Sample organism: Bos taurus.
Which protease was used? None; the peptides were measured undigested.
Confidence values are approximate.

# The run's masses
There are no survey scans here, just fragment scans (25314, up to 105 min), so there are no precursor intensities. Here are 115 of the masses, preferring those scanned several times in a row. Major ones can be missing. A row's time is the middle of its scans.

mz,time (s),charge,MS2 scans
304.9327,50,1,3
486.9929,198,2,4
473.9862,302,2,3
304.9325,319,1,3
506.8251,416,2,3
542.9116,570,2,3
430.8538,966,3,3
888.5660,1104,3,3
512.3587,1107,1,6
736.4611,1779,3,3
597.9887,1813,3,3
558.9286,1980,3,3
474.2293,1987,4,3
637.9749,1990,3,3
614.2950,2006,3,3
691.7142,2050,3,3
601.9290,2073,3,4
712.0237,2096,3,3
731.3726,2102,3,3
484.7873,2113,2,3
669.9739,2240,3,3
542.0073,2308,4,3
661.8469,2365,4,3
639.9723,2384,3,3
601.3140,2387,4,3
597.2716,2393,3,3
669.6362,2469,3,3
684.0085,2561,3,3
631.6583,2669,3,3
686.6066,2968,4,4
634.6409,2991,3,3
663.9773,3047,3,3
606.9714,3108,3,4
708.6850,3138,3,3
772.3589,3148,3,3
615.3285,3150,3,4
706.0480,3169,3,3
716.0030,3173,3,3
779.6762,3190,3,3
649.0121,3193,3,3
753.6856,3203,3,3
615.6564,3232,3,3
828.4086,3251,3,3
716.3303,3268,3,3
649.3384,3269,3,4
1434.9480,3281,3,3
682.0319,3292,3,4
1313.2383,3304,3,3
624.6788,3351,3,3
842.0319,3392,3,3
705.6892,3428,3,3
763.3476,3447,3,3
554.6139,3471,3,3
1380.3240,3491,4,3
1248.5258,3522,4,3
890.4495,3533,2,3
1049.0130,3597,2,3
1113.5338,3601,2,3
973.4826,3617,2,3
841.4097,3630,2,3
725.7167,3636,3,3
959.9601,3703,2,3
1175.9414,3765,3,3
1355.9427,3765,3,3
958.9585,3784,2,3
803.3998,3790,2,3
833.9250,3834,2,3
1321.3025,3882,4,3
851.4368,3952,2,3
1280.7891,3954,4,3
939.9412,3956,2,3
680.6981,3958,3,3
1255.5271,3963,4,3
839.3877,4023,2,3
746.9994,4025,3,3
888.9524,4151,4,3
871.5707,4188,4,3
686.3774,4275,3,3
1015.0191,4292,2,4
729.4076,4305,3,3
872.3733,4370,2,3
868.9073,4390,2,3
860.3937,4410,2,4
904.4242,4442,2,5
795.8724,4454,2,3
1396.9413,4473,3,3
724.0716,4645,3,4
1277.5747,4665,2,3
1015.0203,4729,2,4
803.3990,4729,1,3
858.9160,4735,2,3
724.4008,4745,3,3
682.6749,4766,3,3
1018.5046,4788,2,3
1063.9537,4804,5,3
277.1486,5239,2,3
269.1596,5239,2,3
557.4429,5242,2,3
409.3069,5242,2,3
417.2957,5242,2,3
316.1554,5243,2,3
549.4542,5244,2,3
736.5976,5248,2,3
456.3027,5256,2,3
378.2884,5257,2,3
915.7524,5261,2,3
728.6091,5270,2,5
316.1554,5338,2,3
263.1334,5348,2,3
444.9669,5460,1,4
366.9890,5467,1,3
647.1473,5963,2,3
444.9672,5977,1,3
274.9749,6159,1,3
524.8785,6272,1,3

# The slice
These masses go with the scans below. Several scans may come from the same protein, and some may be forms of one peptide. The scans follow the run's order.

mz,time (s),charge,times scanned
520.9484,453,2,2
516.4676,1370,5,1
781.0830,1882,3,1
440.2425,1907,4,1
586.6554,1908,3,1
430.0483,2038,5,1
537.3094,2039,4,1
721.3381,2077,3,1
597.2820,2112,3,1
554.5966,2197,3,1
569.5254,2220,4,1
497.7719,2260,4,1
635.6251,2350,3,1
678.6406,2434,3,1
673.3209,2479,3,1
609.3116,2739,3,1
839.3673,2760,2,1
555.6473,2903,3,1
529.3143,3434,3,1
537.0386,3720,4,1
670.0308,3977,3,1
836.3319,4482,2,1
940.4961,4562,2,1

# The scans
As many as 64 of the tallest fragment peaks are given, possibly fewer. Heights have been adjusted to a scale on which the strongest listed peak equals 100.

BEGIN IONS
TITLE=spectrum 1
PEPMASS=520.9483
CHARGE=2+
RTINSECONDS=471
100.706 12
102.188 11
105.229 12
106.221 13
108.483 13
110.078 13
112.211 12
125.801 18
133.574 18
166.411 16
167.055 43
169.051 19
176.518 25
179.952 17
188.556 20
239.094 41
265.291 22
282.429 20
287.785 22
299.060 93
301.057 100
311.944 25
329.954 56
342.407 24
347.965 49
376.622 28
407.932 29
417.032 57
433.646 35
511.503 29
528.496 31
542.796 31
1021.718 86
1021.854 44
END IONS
Best hit: not identified

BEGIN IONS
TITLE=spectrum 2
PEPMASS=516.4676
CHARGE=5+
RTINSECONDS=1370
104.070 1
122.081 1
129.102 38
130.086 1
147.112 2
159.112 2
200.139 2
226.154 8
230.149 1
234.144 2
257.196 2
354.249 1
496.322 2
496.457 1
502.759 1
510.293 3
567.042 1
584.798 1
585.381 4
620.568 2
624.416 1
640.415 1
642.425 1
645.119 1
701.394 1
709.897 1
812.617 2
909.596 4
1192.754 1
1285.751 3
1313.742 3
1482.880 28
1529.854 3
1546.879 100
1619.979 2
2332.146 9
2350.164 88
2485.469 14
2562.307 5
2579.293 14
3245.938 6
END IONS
Best hit: none found

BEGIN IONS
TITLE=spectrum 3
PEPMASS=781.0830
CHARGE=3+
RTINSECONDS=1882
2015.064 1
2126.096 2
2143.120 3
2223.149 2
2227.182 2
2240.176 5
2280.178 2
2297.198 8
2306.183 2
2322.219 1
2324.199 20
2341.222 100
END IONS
Best hit: TPQSASIKALRNANLRRDESN
Estimated confidence: 60%
Runners-up: n/a
Source protein: Platelet-derived growth factor D (PDGFD, F6RXK0), if the peptide is right
Interpreted peaks: y18 (2015.064); y19 (2143.120); y20 (2240.176); y19-NH3 (2126.096); y20-NH3 (2223.149); precursor (2341.222)

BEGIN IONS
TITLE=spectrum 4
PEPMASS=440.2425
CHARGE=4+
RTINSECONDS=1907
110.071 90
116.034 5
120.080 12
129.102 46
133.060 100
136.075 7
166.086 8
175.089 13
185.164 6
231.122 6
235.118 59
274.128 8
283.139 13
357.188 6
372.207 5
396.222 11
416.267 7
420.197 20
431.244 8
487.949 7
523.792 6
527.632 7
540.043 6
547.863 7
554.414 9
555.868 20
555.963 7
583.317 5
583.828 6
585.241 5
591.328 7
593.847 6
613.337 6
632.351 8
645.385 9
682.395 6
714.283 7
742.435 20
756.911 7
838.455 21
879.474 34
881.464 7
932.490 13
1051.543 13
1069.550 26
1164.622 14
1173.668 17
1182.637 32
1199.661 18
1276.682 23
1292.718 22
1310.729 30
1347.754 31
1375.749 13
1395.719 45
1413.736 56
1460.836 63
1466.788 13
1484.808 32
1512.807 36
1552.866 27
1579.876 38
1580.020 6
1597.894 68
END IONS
Best hit: HPGQIVKHGDIKCVLN
Estimated confidence: 99%
Runners-up: n/a
Source protein: DnaJ homolog subfamily A member 1 (DNAJA1, Q5E954)
Interpreted peaks: y1 (133.060); y11++ (613.337); b2 (235.118); b4 (420.197); b6 (632.351); b10 (1069.550); b10+++ (357.188); b11 (1182.637); b12 (1310.729); b13 (1413.736); b14 (1512.807); b14++ (756.911); y1-NH3 (116.034); b3-H2O (274.128); b7-H2O (742.435); b10-H2O (1051.543); b11-H2O (1164.622); b12-H2O (1292.718); b13-H2O (1395.719); a14 (1484.808); precursor++ (879.474); PGQ internal (283.139); PGQI internal (396.222); immonium H (110.071)

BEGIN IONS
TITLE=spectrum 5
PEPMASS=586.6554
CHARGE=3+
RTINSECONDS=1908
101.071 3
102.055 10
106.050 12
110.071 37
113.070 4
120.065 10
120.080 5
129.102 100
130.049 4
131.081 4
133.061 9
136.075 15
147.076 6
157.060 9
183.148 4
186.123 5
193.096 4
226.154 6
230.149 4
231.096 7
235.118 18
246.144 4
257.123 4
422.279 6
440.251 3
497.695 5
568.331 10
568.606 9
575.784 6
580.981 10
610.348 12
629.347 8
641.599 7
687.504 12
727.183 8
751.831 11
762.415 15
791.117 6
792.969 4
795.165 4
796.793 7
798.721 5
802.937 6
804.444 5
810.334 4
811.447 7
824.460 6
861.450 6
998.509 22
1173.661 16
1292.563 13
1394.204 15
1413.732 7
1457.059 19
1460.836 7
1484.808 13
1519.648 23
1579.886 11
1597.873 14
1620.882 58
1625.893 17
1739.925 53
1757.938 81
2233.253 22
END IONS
Same neutral mass as scan 4, at another charge and at about the same time. Recurring here: scan 4's b2, b13 and y1.
Best hit: HPGQIVKHGDIKCVLN
Estimated confidence: 99%
Runners-up: n/a
Source protein: DnaJ homolog subfamily A member 1 (DNAJA1, Q5E954)
Interpreted peaks: y1 (133.061); y2 (246.144); y8 (861.450); y9 (998.509); y14++ (762.415); y15 (1620.882); b2 (235.118); b13 (1413.732); b15 (1625.893); b8-H2O++ (440.251); precursor-NH3+++ (580.981); precursor (1757.938); immonium Q (101.071); immonium H (110.071)

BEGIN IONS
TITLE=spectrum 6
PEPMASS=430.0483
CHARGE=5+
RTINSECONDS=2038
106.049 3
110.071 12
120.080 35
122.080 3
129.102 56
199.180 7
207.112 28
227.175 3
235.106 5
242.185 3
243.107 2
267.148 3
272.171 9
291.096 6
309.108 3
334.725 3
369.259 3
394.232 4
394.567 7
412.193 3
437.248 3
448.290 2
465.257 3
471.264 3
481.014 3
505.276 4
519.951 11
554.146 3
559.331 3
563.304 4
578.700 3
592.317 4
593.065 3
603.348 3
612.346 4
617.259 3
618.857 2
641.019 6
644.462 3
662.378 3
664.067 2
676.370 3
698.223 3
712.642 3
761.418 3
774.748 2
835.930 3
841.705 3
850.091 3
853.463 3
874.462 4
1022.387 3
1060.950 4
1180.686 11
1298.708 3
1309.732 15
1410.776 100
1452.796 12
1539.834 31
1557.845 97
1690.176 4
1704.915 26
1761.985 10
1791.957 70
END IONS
Best hit: LLKSFFTEKRPISRTVHS
Estimated confidence: 95%
Runners-up: n/a
Source protein: Transmembrane emp24 protein transport domain containing 3 (TMED3, A2VDW4)
Interpreted peaks: y1 (106.049); y2 (243.107); y7+++ (267.148); y10 (1180.686); y10+++ (394.232); y11 (1309.732); y11+++ (437.248); y12 (1410.776); y13 (1557.845); y13+++ (519.951); y14 (1704.915); y15 (1791.957); b2 (227.175); y13-H2O (1539.834); a2 (199.180); SF-CO internal (207.112); SF internal (235.106); LK internal (242.185); immonium H (110.071); immonium F (120.080)

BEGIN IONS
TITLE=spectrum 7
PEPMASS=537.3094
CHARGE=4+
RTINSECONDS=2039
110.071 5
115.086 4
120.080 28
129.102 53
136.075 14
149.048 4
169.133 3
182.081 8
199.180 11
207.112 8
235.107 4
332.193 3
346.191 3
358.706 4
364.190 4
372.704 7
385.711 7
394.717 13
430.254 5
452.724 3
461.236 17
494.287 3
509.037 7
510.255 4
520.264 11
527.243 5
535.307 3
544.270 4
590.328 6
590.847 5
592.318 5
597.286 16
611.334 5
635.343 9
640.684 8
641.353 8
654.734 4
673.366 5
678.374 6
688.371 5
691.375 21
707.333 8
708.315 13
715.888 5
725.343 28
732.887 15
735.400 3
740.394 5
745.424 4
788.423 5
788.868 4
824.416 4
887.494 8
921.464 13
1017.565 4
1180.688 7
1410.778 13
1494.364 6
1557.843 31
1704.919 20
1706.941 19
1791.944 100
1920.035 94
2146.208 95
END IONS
The same neutral mass as scan 6, in a different charge state and at about the same time. The peaks in common include that scan's y10, y12, y13, y14 and y15.
Best hit: LLKSFFTEKRPISRTVHS
Estimated confidence: 90%
Runners-up: n/a
Source protein: Transmembrane emp24 protein transport domain containing 3 (TMED3, A2VDW4)
Interpreted peaks: y10 (1180.688); y10++ (590.847); y12 (1410.778); y13 (1557.843); y14 (1704.919); y15 (1791.944); y16 (1920.035); y16+++ (640.684); y17+++ (678.374); y17++++ (509.037); b3-H2O++ (169.133); a2 (199.180); precursor (2146.208); immonium H (110.071); immonium F (120.080)
Looks chimeric with: FSNKITPVQSKEAY (3+, m/z 537.95): y1 (182.081); b2 (235.107); y4 (510.255); b5 (590.328); y5 (597.286); b6 (691.375); y6 (725.343); b7 (788.423); y7 (824.416); b8 (887.494); y8 (921.464)

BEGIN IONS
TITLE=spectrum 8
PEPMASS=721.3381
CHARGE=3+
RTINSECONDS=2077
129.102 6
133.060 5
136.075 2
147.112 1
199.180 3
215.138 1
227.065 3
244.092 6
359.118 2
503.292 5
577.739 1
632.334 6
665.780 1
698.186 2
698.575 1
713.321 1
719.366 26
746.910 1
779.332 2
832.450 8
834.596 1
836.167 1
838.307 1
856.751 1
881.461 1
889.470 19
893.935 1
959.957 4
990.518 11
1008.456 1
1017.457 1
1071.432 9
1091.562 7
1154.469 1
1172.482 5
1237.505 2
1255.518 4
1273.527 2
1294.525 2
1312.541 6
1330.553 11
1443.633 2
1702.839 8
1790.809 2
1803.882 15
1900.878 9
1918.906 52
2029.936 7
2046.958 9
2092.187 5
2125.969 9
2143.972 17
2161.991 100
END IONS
Best hit: DQDTYRYETTGLSEAREK
Estimated confidence: 99%
Runners-up: n/a
Source protein: Syntaxin-binding protein 1 (STXBP2, F1MHC2)
Interpreted peaks: y1 (147.112); y4 (503.292); y5 (632.334); y6 (719.366); y7 (832.450); y8 (889.470); y9 (990.518); y10 (1091.562); y14 (1702.839); y15 (1803.882); y16 (1918.906); y16++ (959.957); y17 (2046.958); b2 (244.092); b3 (359.118); b6 (779.332); b8 (1071.432); b9 (1172.482); b10 (1273.527); b11 (1330.553); b11++ (665.780); b12 (1443.633); b17++ (1008.456); y1-H2O (129.102); y15-NH3++ (893.935); y17-NH3 (2029.936); b2-NH3 (227.065); b9-H2O (1154.469); b9-H2O++ (577.739); b10-H2O (1255.518); b11-H2O (1312.541); b12-H2O++ (713.321); precursor (2161.991); immonium Y (136.075)

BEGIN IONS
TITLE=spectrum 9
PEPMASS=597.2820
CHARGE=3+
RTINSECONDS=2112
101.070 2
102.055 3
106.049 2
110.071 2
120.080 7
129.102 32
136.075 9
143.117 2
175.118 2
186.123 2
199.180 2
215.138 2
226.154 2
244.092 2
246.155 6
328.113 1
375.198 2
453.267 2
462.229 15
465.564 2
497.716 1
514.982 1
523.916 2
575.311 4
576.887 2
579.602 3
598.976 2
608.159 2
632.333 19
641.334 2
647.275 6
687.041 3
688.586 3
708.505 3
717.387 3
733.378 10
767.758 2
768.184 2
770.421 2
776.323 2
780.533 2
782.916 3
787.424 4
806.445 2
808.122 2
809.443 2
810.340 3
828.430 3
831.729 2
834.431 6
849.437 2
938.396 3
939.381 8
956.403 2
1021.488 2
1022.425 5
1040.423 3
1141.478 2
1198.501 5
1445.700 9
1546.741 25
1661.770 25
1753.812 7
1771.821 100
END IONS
Best hit: QDTYRYETTGLSEAR
Estimated confidence: 99%
Runners-up: n/a
Source protein: Syntaxin-binding protein 1 (STXBP2, F1MHC2)
Interpreted peaks: y1 (175.118); y2 (246.155); y3 (375.198); y4 (462.229); y5 (575.311); y6 (632.333); y7 (733.378); y8 (834.431); y12 (1445.700); y13 (1546.741); y14 (1661.770); b2 (244.092); b7 (956.403); b3-NH3 (328.113); b5-NH3 (647.275); b6-NH3 (810.340); b7-H2O (938.396); b7-NH3 (939.381); b8-NH3 (1040.423); b9-NH3 (1141.478); b10-NH3 (1198.501); a1 (101.070); immonium E (102.055); immonium Y (136.075)

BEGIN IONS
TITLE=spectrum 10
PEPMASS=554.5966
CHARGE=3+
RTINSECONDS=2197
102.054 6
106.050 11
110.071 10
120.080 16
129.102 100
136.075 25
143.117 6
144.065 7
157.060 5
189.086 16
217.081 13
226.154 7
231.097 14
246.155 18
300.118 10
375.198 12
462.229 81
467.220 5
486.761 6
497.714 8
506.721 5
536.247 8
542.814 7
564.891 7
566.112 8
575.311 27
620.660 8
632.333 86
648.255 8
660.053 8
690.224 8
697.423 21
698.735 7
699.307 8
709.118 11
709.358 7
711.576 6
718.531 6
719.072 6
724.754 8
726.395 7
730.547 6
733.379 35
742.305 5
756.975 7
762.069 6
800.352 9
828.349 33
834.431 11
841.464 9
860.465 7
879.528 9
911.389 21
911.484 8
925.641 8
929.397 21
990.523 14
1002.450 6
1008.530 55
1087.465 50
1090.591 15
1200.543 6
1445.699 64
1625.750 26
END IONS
Compared with scan 9, this peptide measures about 128.06 Da lighter. Shared peaks include that scan's y2, y3, y4, y5, y6, y7, y8 and y12. Shifted by that mass: that scan's b7 to 828.349 (b6 here).
Best hit: DTYRYETTGLSEAR
Estimated confidence: 99%
Runners-up: n/a
Source protein: Syntaxin-binding protein 1 (STXBP2, F1MHC2)
Interpreted peaks: y2 (246.155); y3 (375.198); y4 (462.229); y5 (575.311); y6 (632.333); y7 (733.379); y8 (834.431); y12 (1445.699); b2 (217.081); b4 (536.247); b5 (699.307); b6 (828.349); b7 (929.397); b9 (1087.465); b10 (1200.543); b7-H2O (911.389); b8-H2O++ (506.721); a2 (189.086); a6 (800.352); ET internal (231.097); immonium E (102.054); immonium Y (136.075)

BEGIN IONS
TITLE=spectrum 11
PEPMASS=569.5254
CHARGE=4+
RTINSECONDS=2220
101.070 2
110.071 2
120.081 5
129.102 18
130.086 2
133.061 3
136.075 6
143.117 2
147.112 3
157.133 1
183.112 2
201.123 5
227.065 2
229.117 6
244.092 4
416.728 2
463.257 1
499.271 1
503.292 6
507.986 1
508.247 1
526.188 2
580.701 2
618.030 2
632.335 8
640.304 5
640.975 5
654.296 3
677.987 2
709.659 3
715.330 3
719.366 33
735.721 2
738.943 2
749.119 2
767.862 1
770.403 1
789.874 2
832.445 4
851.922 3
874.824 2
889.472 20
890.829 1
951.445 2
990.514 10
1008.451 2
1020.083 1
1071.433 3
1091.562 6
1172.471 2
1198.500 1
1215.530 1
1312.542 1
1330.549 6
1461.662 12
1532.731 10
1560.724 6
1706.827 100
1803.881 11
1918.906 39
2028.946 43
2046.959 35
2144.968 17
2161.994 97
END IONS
Compared with scan 8, the neutral mass is about 113.08 Da heavier. Recurring here: that scan's y6, y7, y8, y9, y10, y15, y16 and y17.
Best hit: IDQDTYRYETTGLSEAREK
Estimated confidence: 99%
Runners-up: n/a
Source protein: Syntaxin-binding protein 1 (STXBP2, F1MHC2)
Interpreted peaks: y1 (147.112); y4 (503.292); y5 (632.335); y6 (719.366); y7 (832.445); y7++ (416.728); y8 (889.472); y9 (990.514); y10 (1091.562); y14++ (851.922); y15 (1803.881); y16 (1918.906); y16+++ (640.304); y17 (2046.959); y18 (2161.994); b2 (229.117); y1-H2O (129.102); y1-NH3 (130.086); y16-NH3++ (951.445); y17-H2O (2028.946); y18-NH3 (2144.968); a2 (201.123); DQ internal (244.092); immonium Q (101.070); immonium Y (136.075)

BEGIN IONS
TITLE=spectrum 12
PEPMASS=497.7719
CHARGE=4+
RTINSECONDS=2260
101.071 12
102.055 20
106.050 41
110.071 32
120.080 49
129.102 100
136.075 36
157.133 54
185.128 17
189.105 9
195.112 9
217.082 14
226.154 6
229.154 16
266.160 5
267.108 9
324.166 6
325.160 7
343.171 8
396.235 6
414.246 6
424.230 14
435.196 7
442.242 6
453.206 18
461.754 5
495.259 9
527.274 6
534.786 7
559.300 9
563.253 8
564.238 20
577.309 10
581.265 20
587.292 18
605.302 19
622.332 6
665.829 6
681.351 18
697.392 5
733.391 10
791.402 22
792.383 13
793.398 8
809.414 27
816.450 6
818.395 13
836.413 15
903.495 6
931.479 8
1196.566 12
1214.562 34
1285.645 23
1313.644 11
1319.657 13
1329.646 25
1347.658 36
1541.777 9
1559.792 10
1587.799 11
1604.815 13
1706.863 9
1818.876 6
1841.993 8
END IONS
Best hit: unknown

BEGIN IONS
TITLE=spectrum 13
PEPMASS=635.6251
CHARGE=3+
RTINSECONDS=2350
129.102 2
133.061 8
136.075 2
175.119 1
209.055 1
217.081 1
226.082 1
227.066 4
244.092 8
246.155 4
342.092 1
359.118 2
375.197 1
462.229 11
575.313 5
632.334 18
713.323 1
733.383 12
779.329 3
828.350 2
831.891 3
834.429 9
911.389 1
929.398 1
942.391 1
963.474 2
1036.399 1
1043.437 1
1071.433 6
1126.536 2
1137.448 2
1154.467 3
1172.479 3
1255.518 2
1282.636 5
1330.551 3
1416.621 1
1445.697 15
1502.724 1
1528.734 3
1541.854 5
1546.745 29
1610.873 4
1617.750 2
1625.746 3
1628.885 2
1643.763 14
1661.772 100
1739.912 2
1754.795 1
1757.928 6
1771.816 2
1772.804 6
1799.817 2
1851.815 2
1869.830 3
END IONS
Compared with scan 9, this peptide measures about 115.03 Da heavier. Recurring here: that scan's y4, y5, y6, y7, y8, y12, y13 and y14. Shifted by that mass: that scan's b2 to 359.118 (b3 here), b7 to 1071.433 (b8 here).
Best hit: DQDTYRYETTGLSEAR
Estimated confidence: 99%
Runners-up: n/a
Source protein: Syntaxin-binding protein 1 (STXBP2, F1MHC2)
Interpreted peaks: y1 (175.119); y2 (246.155); y3 (375.197); y4 (462.229); y5 (575.313); y6 (632.334); y7 (733.383); y8 (834.429); y9 (963.474); y10 (1126.536); y11 (1282.636); y12 (1445.697); y13 (1546.745); y14 (1661.772); b2 (244.092); b3 (359.118); b6 (779.329); b7 (942.391); b8 (1071.433); b9 (1172.479); b11 (1330.551); y13-H2O (1528.734); y14-H2O (1643.763); y15-H2O (1771.816); y15-NH3 (1772.804); b2-H2O (226.082); b2-NH3 (227.066); b3-NH3 (342.092); b9-H2O (1154.467); b10-H2O (1255.518); a8 (1043.437); DT internal (217.081); immonium Y (136.075)

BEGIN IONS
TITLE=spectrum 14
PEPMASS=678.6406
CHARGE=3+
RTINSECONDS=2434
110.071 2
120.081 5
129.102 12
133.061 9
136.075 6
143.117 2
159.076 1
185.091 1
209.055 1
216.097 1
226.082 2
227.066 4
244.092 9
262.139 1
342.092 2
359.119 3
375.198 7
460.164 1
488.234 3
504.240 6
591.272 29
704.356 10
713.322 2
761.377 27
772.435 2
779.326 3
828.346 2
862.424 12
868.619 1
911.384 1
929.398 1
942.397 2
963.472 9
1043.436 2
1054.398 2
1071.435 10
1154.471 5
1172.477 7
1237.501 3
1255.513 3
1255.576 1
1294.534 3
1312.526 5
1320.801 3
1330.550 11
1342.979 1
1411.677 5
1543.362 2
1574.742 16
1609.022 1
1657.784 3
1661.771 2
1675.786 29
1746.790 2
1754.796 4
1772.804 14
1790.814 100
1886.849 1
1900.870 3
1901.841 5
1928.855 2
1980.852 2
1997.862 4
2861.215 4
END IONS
Against scan 8, this peptide measures about 128.09 Da lighter. Recurring here: scan 8's b2, b3, b6, b8, b9 and b11. Moved by the same mass: that scan's y4 to 375.198 (y3 here), y5 to 504.240 (y4 here), y6 to 591.272 (y5 here), y7 to 704.356 (y6 here), y8 to 761.377 (y7 here).
Best hit: DQDTYRYETTGLSEARE
Estimated confidence: 99%
Runners-up: n/a
Source protein: Syntaxin-binding protein 1 (STXBP2, F1MHC2)
Interpreted peaks: y3 (375.198); y4 (504.240); y5 (591.272); y6 (704.356); y7 (761.377); y8 (862.424); y9 (963.472); y11 (1255.576); y12 (1411.677); y13 (1574.742); y14 (1675.786); y15 (1790.814); b2 (244.092); b3 (359.119); b4 (460.164); b6 (779.326); b7 (942.397); b8 (1071.435); b9 (1172.477); b11 (1330.550); b16 (1886.849); y14-H2O (1657.784); y15-H2O (1772.804); y16-H2O (1900.870); y16-NH3 (1901.841); b2-H2O (226.082); b2-NH3 (227.066); b3-NH3 (342.092); b9-H2O (1154.471); b10-H2O (1255.513); b12-H2O++ (713.322); a2 (216.097); a8 (1043.436); TG internal (159.076); immonium Y (136.075)

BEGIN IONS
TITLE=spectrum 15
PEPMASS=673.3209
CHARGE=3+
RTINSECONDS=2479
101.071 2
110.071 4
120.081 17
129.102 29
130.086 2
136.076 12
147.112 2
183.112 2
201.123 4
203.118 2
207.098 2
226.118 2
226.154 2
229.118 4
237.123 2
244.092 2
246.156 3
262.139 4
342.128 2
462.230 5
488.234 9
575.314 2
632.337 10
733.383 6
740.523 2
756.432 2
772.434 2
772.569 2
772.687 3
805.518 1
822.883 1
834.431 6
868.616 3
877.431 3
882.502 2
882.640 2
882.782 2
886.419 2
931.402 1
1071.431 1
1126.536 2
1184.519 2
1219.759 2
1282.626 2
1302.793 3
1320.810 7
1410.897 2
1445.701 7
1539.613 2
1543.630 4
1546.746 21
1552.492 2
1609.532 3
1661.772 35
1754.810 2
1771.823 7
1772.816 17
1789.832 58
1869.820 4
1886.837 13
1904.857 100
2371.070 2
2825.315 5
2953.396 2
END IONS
Against scan 13, this peptide measures about 113.09 Da heavier. The peaks in common include scan 13's y6, y7, y8, y10, y11, y12, y13 and y14. Moved by the same mass: that scan's b8 to 1184.519 (b9 here).
Best hit: IDQDTYRYETTGLSEAR
Estimated confidence: 99%
Runners-up: n/a
Source protein: Syntaxin-binding protein 1 (STXBP2, F1MHC2)
Interpreted peaks: y2 (246.156); y4 (462.230); y5 (575.314); y6 (632.337); y7 (733.383); y8 (834.431); y10 (1126.536); y11 (1282.626); y12 (1445.701); y13 (1546.746); y14 (1661.772); y15 (1789.832); y16 (1904.857); b2 (229.118); b9 (1184.519); y14-NH3++ (822.883); y15-H2O (1771.823); y15-H2O++ (886.419); y16-H2O (1886.837); a2 (201.123); DQ internal (244.092); immonium Q (101.071); immonium Y (136.076)

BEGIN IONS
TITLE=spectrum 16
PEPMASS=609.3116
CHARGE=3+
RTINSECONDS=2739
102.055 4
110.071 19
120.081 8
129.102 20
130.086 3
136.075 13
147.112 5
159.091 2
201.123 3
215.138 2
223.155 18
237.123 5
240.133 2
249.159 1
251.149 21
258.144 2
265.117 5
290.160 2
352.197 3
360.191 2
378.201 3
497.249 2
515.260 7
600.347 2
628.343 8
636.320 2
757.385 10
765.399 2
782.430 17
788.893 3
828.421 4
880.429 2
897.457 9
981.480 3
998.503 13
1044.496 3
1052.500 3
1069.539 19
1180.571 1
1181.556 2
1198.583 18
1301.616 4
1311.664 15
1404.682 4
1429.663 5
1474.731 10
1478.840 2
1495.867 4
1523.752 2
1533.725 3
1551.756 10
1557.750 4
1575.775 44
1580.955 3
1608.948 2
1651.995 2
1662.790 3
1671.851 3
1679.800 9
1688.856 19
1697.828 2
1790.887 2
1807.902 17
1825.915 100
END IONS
Best hit: DVSVRAPGCLEALRDPQ
Estimated confidence: 55%
Runners-up: DVSVRAPGCLAELRDPQ (confidence 10%); IHTYELNETAKQHEL (confidence 5%)
Source protein: Adaptor related protein complex 5 subunit zeta 1 (AP5Z1, A0AAA9TCS9), if the peptide is right
Interpreted peaks under the best match: y4 (515.260); y7 (828.421); y9 (1044.496); b6 (628.343); b8 (782.430); b10 (998.503); b12 (1198.583); b13 (1311.664); y4-H2O (497.249); b8-NH3 (765.399); b10-NH3 (981.480); b12-H2O (1180.571); b12-NH3 (1181.556); a6 (600.347); precursor (1825.915); immonium E (102.055)

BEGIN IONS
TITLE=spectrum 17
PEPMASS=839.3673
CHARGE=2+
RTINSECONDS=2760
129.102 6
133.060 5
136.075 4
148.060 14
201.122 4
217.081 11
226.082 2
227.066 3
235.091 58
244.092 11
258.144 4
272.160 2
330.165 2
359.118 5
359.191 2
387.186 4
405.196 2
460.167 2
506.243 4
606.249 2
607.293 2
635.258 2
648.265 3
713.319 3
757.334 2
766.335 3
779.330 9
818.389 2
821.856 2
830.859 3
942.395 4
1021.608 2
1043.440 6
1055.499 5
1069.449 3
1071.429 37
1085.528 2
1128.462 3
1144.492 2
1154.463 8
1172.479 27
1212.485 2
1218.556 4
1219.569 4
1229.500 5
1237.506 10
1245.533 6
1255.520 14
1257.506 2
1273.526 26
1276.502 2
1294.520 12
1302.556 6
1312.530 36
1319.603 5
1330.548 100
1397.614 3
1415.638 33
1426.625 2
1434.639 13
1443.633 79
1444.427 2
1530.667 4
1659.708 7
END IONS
Compared with scan 13, this peptide measures about 227.13 Da lighter. Shared peaks include that scan's b2, b3, b6, b7, b8, b9 and b11. Moved by the same mass: that scan's y3 to 148.060 (y1 here), y4 to 235.091 (y2 here), y6 to 405.196 (y4 here), y7 to 506.243 (y5 here), y8 to 607.293 (y6 here).
Best hit: DQDTYRYETTGLSE
Estimated confidence: 99%
Runners-up: n/a
Source protein: Syntaxin-binding protein 1 (STXBP2, F1MHC2)
Interpreted peaks: y1 (148.060); y2 (235.091); y4 (405.196); y5 (506.243); y6 (607.293); y9 (1055.499); y10 (1218.556); y11 (1319.603); y12 (1434.639); b2 (244.092); b3 (359.118); b4 (460.167); b6 (779.330); b7 (942.395); b8 (1071.429); b9 (1172.479); b10 (1273.526); b11 (1330.548); b12 (1443.633); b13 (1530.667); y2-H2O (217.081); y3-H2O (330.165); y4-H2O (387.186); b2-H2O (226.082); b2-NH3 (227.066); b9-H2O (1154.463); b10-H2O (1255.520); b11-H2O (1312.530); b12-H2O++ (713.319); a8 (1043.440); a9 (1144.492); a10 (1245.533); a11 (1302.556); a12 (1415.638); LS internal (201.122); GLS internal (258.144); TGL internal (272.160); TGLS internal (359.191); immonium Y (136.075); y10 13C (1219.569)

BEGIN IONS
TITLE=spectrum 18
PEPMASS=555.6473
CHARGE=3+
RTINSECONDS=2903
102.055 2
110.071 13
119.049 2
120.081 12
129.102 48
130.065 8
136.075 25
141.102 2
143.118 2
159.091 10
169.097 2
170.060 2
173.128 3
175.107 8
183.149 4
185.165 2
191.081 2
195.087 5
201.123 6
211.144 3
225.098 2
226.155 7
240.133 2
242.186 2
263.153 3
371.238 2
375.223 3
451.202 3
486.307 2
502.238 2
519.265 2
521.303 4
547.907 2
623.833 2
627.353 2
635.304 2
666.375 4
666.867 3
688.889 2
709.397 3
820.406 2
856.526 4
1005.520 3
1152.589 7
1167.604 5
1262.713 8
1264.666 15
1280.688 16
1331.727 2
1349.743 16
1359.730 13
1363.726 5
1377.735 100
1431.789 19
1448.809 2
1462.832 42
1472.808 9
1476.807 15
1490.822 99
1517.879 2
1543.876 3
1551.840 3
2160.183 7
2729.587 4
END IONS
Best hit: LPKFKLEKDYDLVG
Estimated confidence: 99%
Runners-up: n/a
Source protein: Serpin family D member 1 (SERPIND1, F6R4P6)
Interpreted peaks: y2 (175.107); y13 (1551.840); b2 (211.144); b4 (486.307); b7 (856.526); b10 (1262.713); b11 (1377.735); b12 (1490.822); b11-H2O (1359.730); b12-H2O (1472.808); a2 (183.149); a11 (1349.743); a12 (1462.832); PK internal (226.155); KL internal (242.186); immonium E (102.055); immonium F (120.081); immonium Y (136.075)

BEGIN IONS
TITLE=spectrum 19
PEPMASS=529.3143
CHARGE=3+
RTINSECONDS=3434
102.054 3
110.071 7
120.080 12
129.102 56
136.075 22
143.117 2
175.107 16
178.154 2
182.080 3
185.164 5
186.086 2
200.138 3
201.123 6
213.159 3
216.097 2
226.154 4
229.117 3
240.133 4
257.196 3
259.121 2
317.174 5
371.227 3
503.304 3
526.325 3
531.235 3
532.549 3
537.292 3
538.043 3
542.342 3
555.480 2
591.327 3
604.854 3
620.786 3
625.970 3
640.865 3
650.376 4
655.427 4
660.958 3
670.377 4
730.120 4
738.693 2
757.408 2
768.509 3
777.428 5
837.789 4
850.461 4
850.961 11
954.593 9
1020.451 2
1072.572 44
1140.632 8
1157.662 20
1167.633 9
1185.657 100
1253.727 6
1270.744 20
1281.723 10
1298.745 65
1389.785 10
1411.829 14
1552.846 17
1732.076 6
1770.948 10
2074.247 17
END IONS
Best hit: KKVWINTSDIILVG
Estimated confidence: 99%
Runners-up: n/a
Source protein: Eukaryotic translation initiation factor 4C (EIF1AX, Q32LC3)
Interpreted peaks: y2 (175.107); b2 (257.196); b2++ (129.102); b4 (542.342); b5 (655.427); b9 (1072.572); b10 (1185.657); b11 (1298.745); b12 (1411.829); b11-NH3 (1281.723); b11-H2O++ (640.865); a10 (1157.662); a11 (1270.744); LV-CO internal (185.164); DI-CO internal (201.123); LV internal (213.159); NT internal (216.097); DI internal (229.117)

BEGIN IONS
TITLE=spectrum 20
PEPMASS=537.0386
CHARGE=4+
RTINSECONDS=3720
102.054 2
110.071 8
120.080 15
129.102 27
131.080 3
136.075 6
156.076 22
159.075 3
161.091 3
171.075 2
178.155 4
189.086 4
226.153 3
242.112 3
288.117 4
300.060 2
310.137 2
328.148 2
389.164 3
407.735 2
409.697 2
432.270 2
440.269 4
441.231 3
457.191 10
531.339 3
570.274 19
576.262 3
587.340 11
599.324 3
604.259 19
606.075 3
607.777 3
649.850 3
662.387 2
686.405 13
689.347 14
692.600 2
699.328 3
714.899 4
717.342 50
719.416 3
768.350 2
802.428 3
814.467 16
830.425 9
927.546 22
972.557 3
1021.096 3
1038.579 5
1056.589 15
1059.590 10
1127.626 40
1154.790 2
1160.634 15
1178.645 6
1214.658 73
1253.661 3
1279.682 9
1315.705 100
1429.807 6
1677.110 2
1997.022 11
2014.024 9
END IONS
Best hit: IPTEEFITSAELQVFRKH
Estimated confidence: 99%
Runners-up: n/a
Source protein: Bone morphogenetic protein 2 (BMP2, A5PJI9)
Interpreted peaks: y1 (156.076); y3 (440.269); y4 (587.340); y5 (686.405); y6 (814.467); y6++ (407.735); y7 (927.546); y8 (1056.589); y9 (1127.626); y10 (1214.658); y11 (1315.705); y12++ (714.899); b4 (441.231); b5 (570.274); b6 (717.342); b7 (830.425); y8-H2O (1038.579); y10-NH3++ (599.324); y17-H2O (2014.024); b6-H2O (699.328); a6 (689.347); a7 (802.428); SA-CO internal (131.080); SA internal (159.075); TS-CO internal (161.091); TS-H2O internal (171.075); TS internal (189.086); SAE internal (288.117); PTE-H2O internal (310.137); PTE internal (328.148); TSAE internal (389.164); FRK internal (432.270); PTEE internal (457.191); VFRK internal (531.339); PTEEF internal (604.259); immonium E (102.054); immonium H (110.071); immonium F (120.080)

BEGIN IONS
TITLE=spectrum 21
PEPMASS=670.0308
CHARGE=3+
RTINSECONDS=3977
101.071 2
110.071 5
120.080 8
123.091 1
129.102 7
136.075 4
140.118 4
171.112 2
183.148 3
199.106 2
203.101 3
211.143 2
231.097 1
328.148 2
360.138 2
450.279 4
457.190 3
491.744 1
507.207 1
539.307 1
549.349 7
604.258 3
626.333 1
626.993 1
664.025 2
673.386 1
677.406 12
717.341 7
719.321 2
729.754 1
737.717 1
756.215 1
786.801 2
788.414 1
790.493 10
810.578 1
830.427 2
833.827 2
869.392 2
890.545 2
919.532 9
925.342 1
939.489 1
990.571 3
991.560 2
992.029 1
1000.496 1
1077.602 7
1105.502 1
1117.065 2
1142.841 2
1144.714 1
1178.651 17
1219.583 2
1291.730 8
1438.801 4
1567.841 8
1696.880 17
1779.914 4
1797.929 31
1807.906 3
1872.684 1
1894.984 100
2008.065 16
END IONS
Against scan 20, this peptide measures about 137.05 Da lighter. Recurring here: that scan's b6 and b7. Moved by the same mass: scan 20's y4 to 450.279 (y3 here), y5 to 549.349 (y4 here), y6 to 677.406 (y5 here), y7 to 790.493 (y6 here), y8 to 919.532 (y7 here).
Best hit: IPTEEFITSAELQVFRK
Estimated confidence: 99%
Runners-up: n/a
Source protein: Bone morphogenetic protein 2 (BMP2, A5PJI9)
Interpreted peaks: y3 (450.279); y4 (549.349); y5 (677.406); y6 (790.493); y7 (919.532); y8 (990.571); y9 (1077.602); y9++ (539.307); y10 (1178.651); y11 (1291.730); y12 (1438.801); y13 (1567.841); y14 (1696.880); y15 (1797.929); y16 (1894.984); b2 (211.143); b6 (717.341); b7 (830.427); y1-H2O (129.102); y15-H2O (1779.914); y16-NH3++ (939.489); b9-H2O (1000.496); a2 (183.148); precursor-H2O+++ (664.025); precursor (2008.065); PT-CO internal (171.112); PT internal (199.106); TE-CO internal (203.101); TE internal (231.097); PTE internal (328.148); TEE internal (360.138); PTEE internal (457.190); TEEF internal (507.207); PTEEF internal (604.258); immonium Q (101.071); immonium F (120.080)

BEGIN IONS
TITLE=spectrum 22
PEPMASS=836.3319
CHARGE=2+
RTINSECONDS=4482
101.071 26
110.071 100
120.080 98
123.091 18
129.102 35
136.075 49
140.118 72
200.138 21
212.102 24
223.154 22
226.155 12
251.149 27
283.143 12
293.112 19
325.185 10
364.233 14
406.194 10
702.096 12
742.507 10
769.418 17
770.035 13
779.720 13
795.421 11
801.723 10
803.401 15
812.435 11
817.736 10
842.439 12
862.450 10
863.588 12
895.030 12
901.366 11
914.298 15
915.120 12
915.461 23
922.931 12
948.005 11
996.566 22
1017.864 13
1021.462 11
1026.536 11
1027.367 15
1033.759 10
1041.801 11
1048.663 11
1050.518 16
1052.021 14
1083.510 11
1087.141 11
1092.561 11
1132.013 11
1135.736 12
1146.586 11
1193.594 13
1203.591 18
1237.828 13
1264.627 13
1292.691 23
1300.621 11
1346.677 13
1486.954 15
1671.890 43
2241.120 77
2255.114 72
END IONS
Best hit: unidentified

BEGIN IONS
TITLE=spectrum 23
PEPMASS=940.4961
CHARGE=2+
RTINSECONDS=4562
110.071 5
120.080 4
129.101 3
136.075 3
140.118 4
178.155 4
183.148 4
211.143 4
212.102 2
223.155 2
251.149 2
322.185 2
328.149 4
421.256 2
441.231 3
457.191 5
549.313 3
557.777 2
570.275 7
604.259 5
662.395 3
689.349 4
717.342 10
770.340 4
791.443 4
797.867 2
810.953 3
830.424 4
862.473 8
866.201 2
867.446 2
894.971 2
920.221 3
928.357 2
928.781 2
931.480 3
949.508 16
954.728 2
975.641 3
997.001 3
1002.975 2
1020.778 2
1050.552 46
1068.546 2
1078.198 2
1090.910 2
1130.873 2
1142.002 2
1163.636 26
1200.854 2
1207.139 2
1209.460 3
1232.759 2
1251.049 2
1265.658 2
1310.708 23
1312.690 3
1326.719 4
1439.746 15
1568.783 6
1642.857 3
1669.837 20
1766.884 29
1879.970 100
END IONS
Relative to scan 21, the neutral mass is about 128.09 Da lighter. Shared peaks include scan 21's b2, b6 and b7. Shifted by that mass: that scan's y3 to 322.185 (y2 here), y4 to 421.256 (y3 here), y5 to 549.313 (y4 here), y6 to 662.395 (y5 here), y7 to 791.443 (y6 here).
Best hit: IPTEEFITSAELQVFR
Estimated confidence: 99%
Runners-up: n/a
Source protein: Bone morphogenetic protein 2 (BMP2, A5PJI9)
Interpreted peaks: y2 (322.185); y3 (421.256); y4 (549.313); y5 (662.395); y6 (791.443); y7 (862.473); y8 (949.508); y9 (1050.552); y10 (1163.636); y11 (1310.708); y12 (1439.746); y13 (1568.783); y14 (1669.837); y15 (1766.884); b2 (211.143); b4 (441.231); b5 (570.275); b6 (717.342); b7 (830.424); b8 (931.480); a2 (183.148); a6 (689.349); precursor (1879.970); PTE internal (328.149); PTEE internal (457.191); PTEEF internal (604.259); immonium F (120.080)

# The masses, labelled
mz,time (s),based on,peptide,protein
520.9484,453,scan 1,not assigned,-
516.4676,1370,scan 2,not assigned,-
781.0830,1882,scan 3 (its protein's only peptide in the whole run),TPQSASIKALRNANLRRDESN (uncertain),"PDGFD, if the peptide is right (rests on one peptide)"
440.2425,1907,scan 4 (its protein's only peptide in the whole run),HPGQIVKHGDIKCVLN,DNAJA1 (rests on one peptide)
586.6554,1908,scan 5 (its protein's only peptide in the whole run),HPGQIVKHGDIKCVLN,DNAJA1 (rests on one peptide)
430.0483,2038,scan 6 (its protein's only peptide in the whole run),LLKSFFTEKRPISRTVHS,TMED3 (rests on one peptide)
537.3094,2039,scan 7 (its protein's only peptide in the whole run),LLKSFFTEKRPISRTVHS,TMED3 (rests on one peptide)
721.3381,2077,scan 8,DQDTYRYETTGLSEAREK,STXBP2
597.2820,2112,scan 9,QDTYRYETTGLSEAR,STXBP2
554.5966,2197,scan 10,DTYRYETTGLSEAR,STXBP2
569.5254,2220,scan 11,IDQDTYRYETTGLSEAREK,STXBP2
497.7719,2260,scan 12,not assigned,-
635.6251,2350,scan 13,DQDTYRYETTGLSEAR,STXBP2
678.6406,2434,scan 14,DQDTYRYETTGLSEARE,STXBP2
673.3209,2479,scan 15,IDQDTYRYETTGLSEAR,STXBP2
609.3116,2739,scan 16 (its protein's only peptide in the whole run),DVSVRAPGCLEALRDPQ (uncertain),"AP5Z1, if the peptide is right (rests on one peptide)"
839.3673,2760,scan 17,DQDTYRYETTGLSE,STXBP2
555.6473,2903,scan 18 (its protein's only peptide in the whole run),LPKFKLEKDYDLVG,SERPIND1 (rests on one peptide)
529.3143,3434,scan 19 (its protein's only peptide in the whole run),KKVWINTSDIILVG,EIF1AX (rests on one peptide)
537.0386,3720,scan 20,IPTEEFITSAELQVFRKH,BMP2
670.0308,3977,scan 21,IPTEEFITSAELQVFRK,BMP2
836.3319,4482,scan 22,not assigned,-
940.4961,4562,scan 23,IPTEEFITSAELQVFR,BMP2

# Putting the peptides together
- Scans 8, 9, 10, 11, 13, 14, 15 and 17: 8 peptides of Syntaxin-binding protein 1 (STXBP2, F1MHC2). These scans cover residues 259-277 of its 596 residues.
- Scans 20, 21 and 23: 3 peptides of Bone morphogenetic protein 2 (BMP2, A5PJI9). These scans cover residues 138-155 of its 395 residues.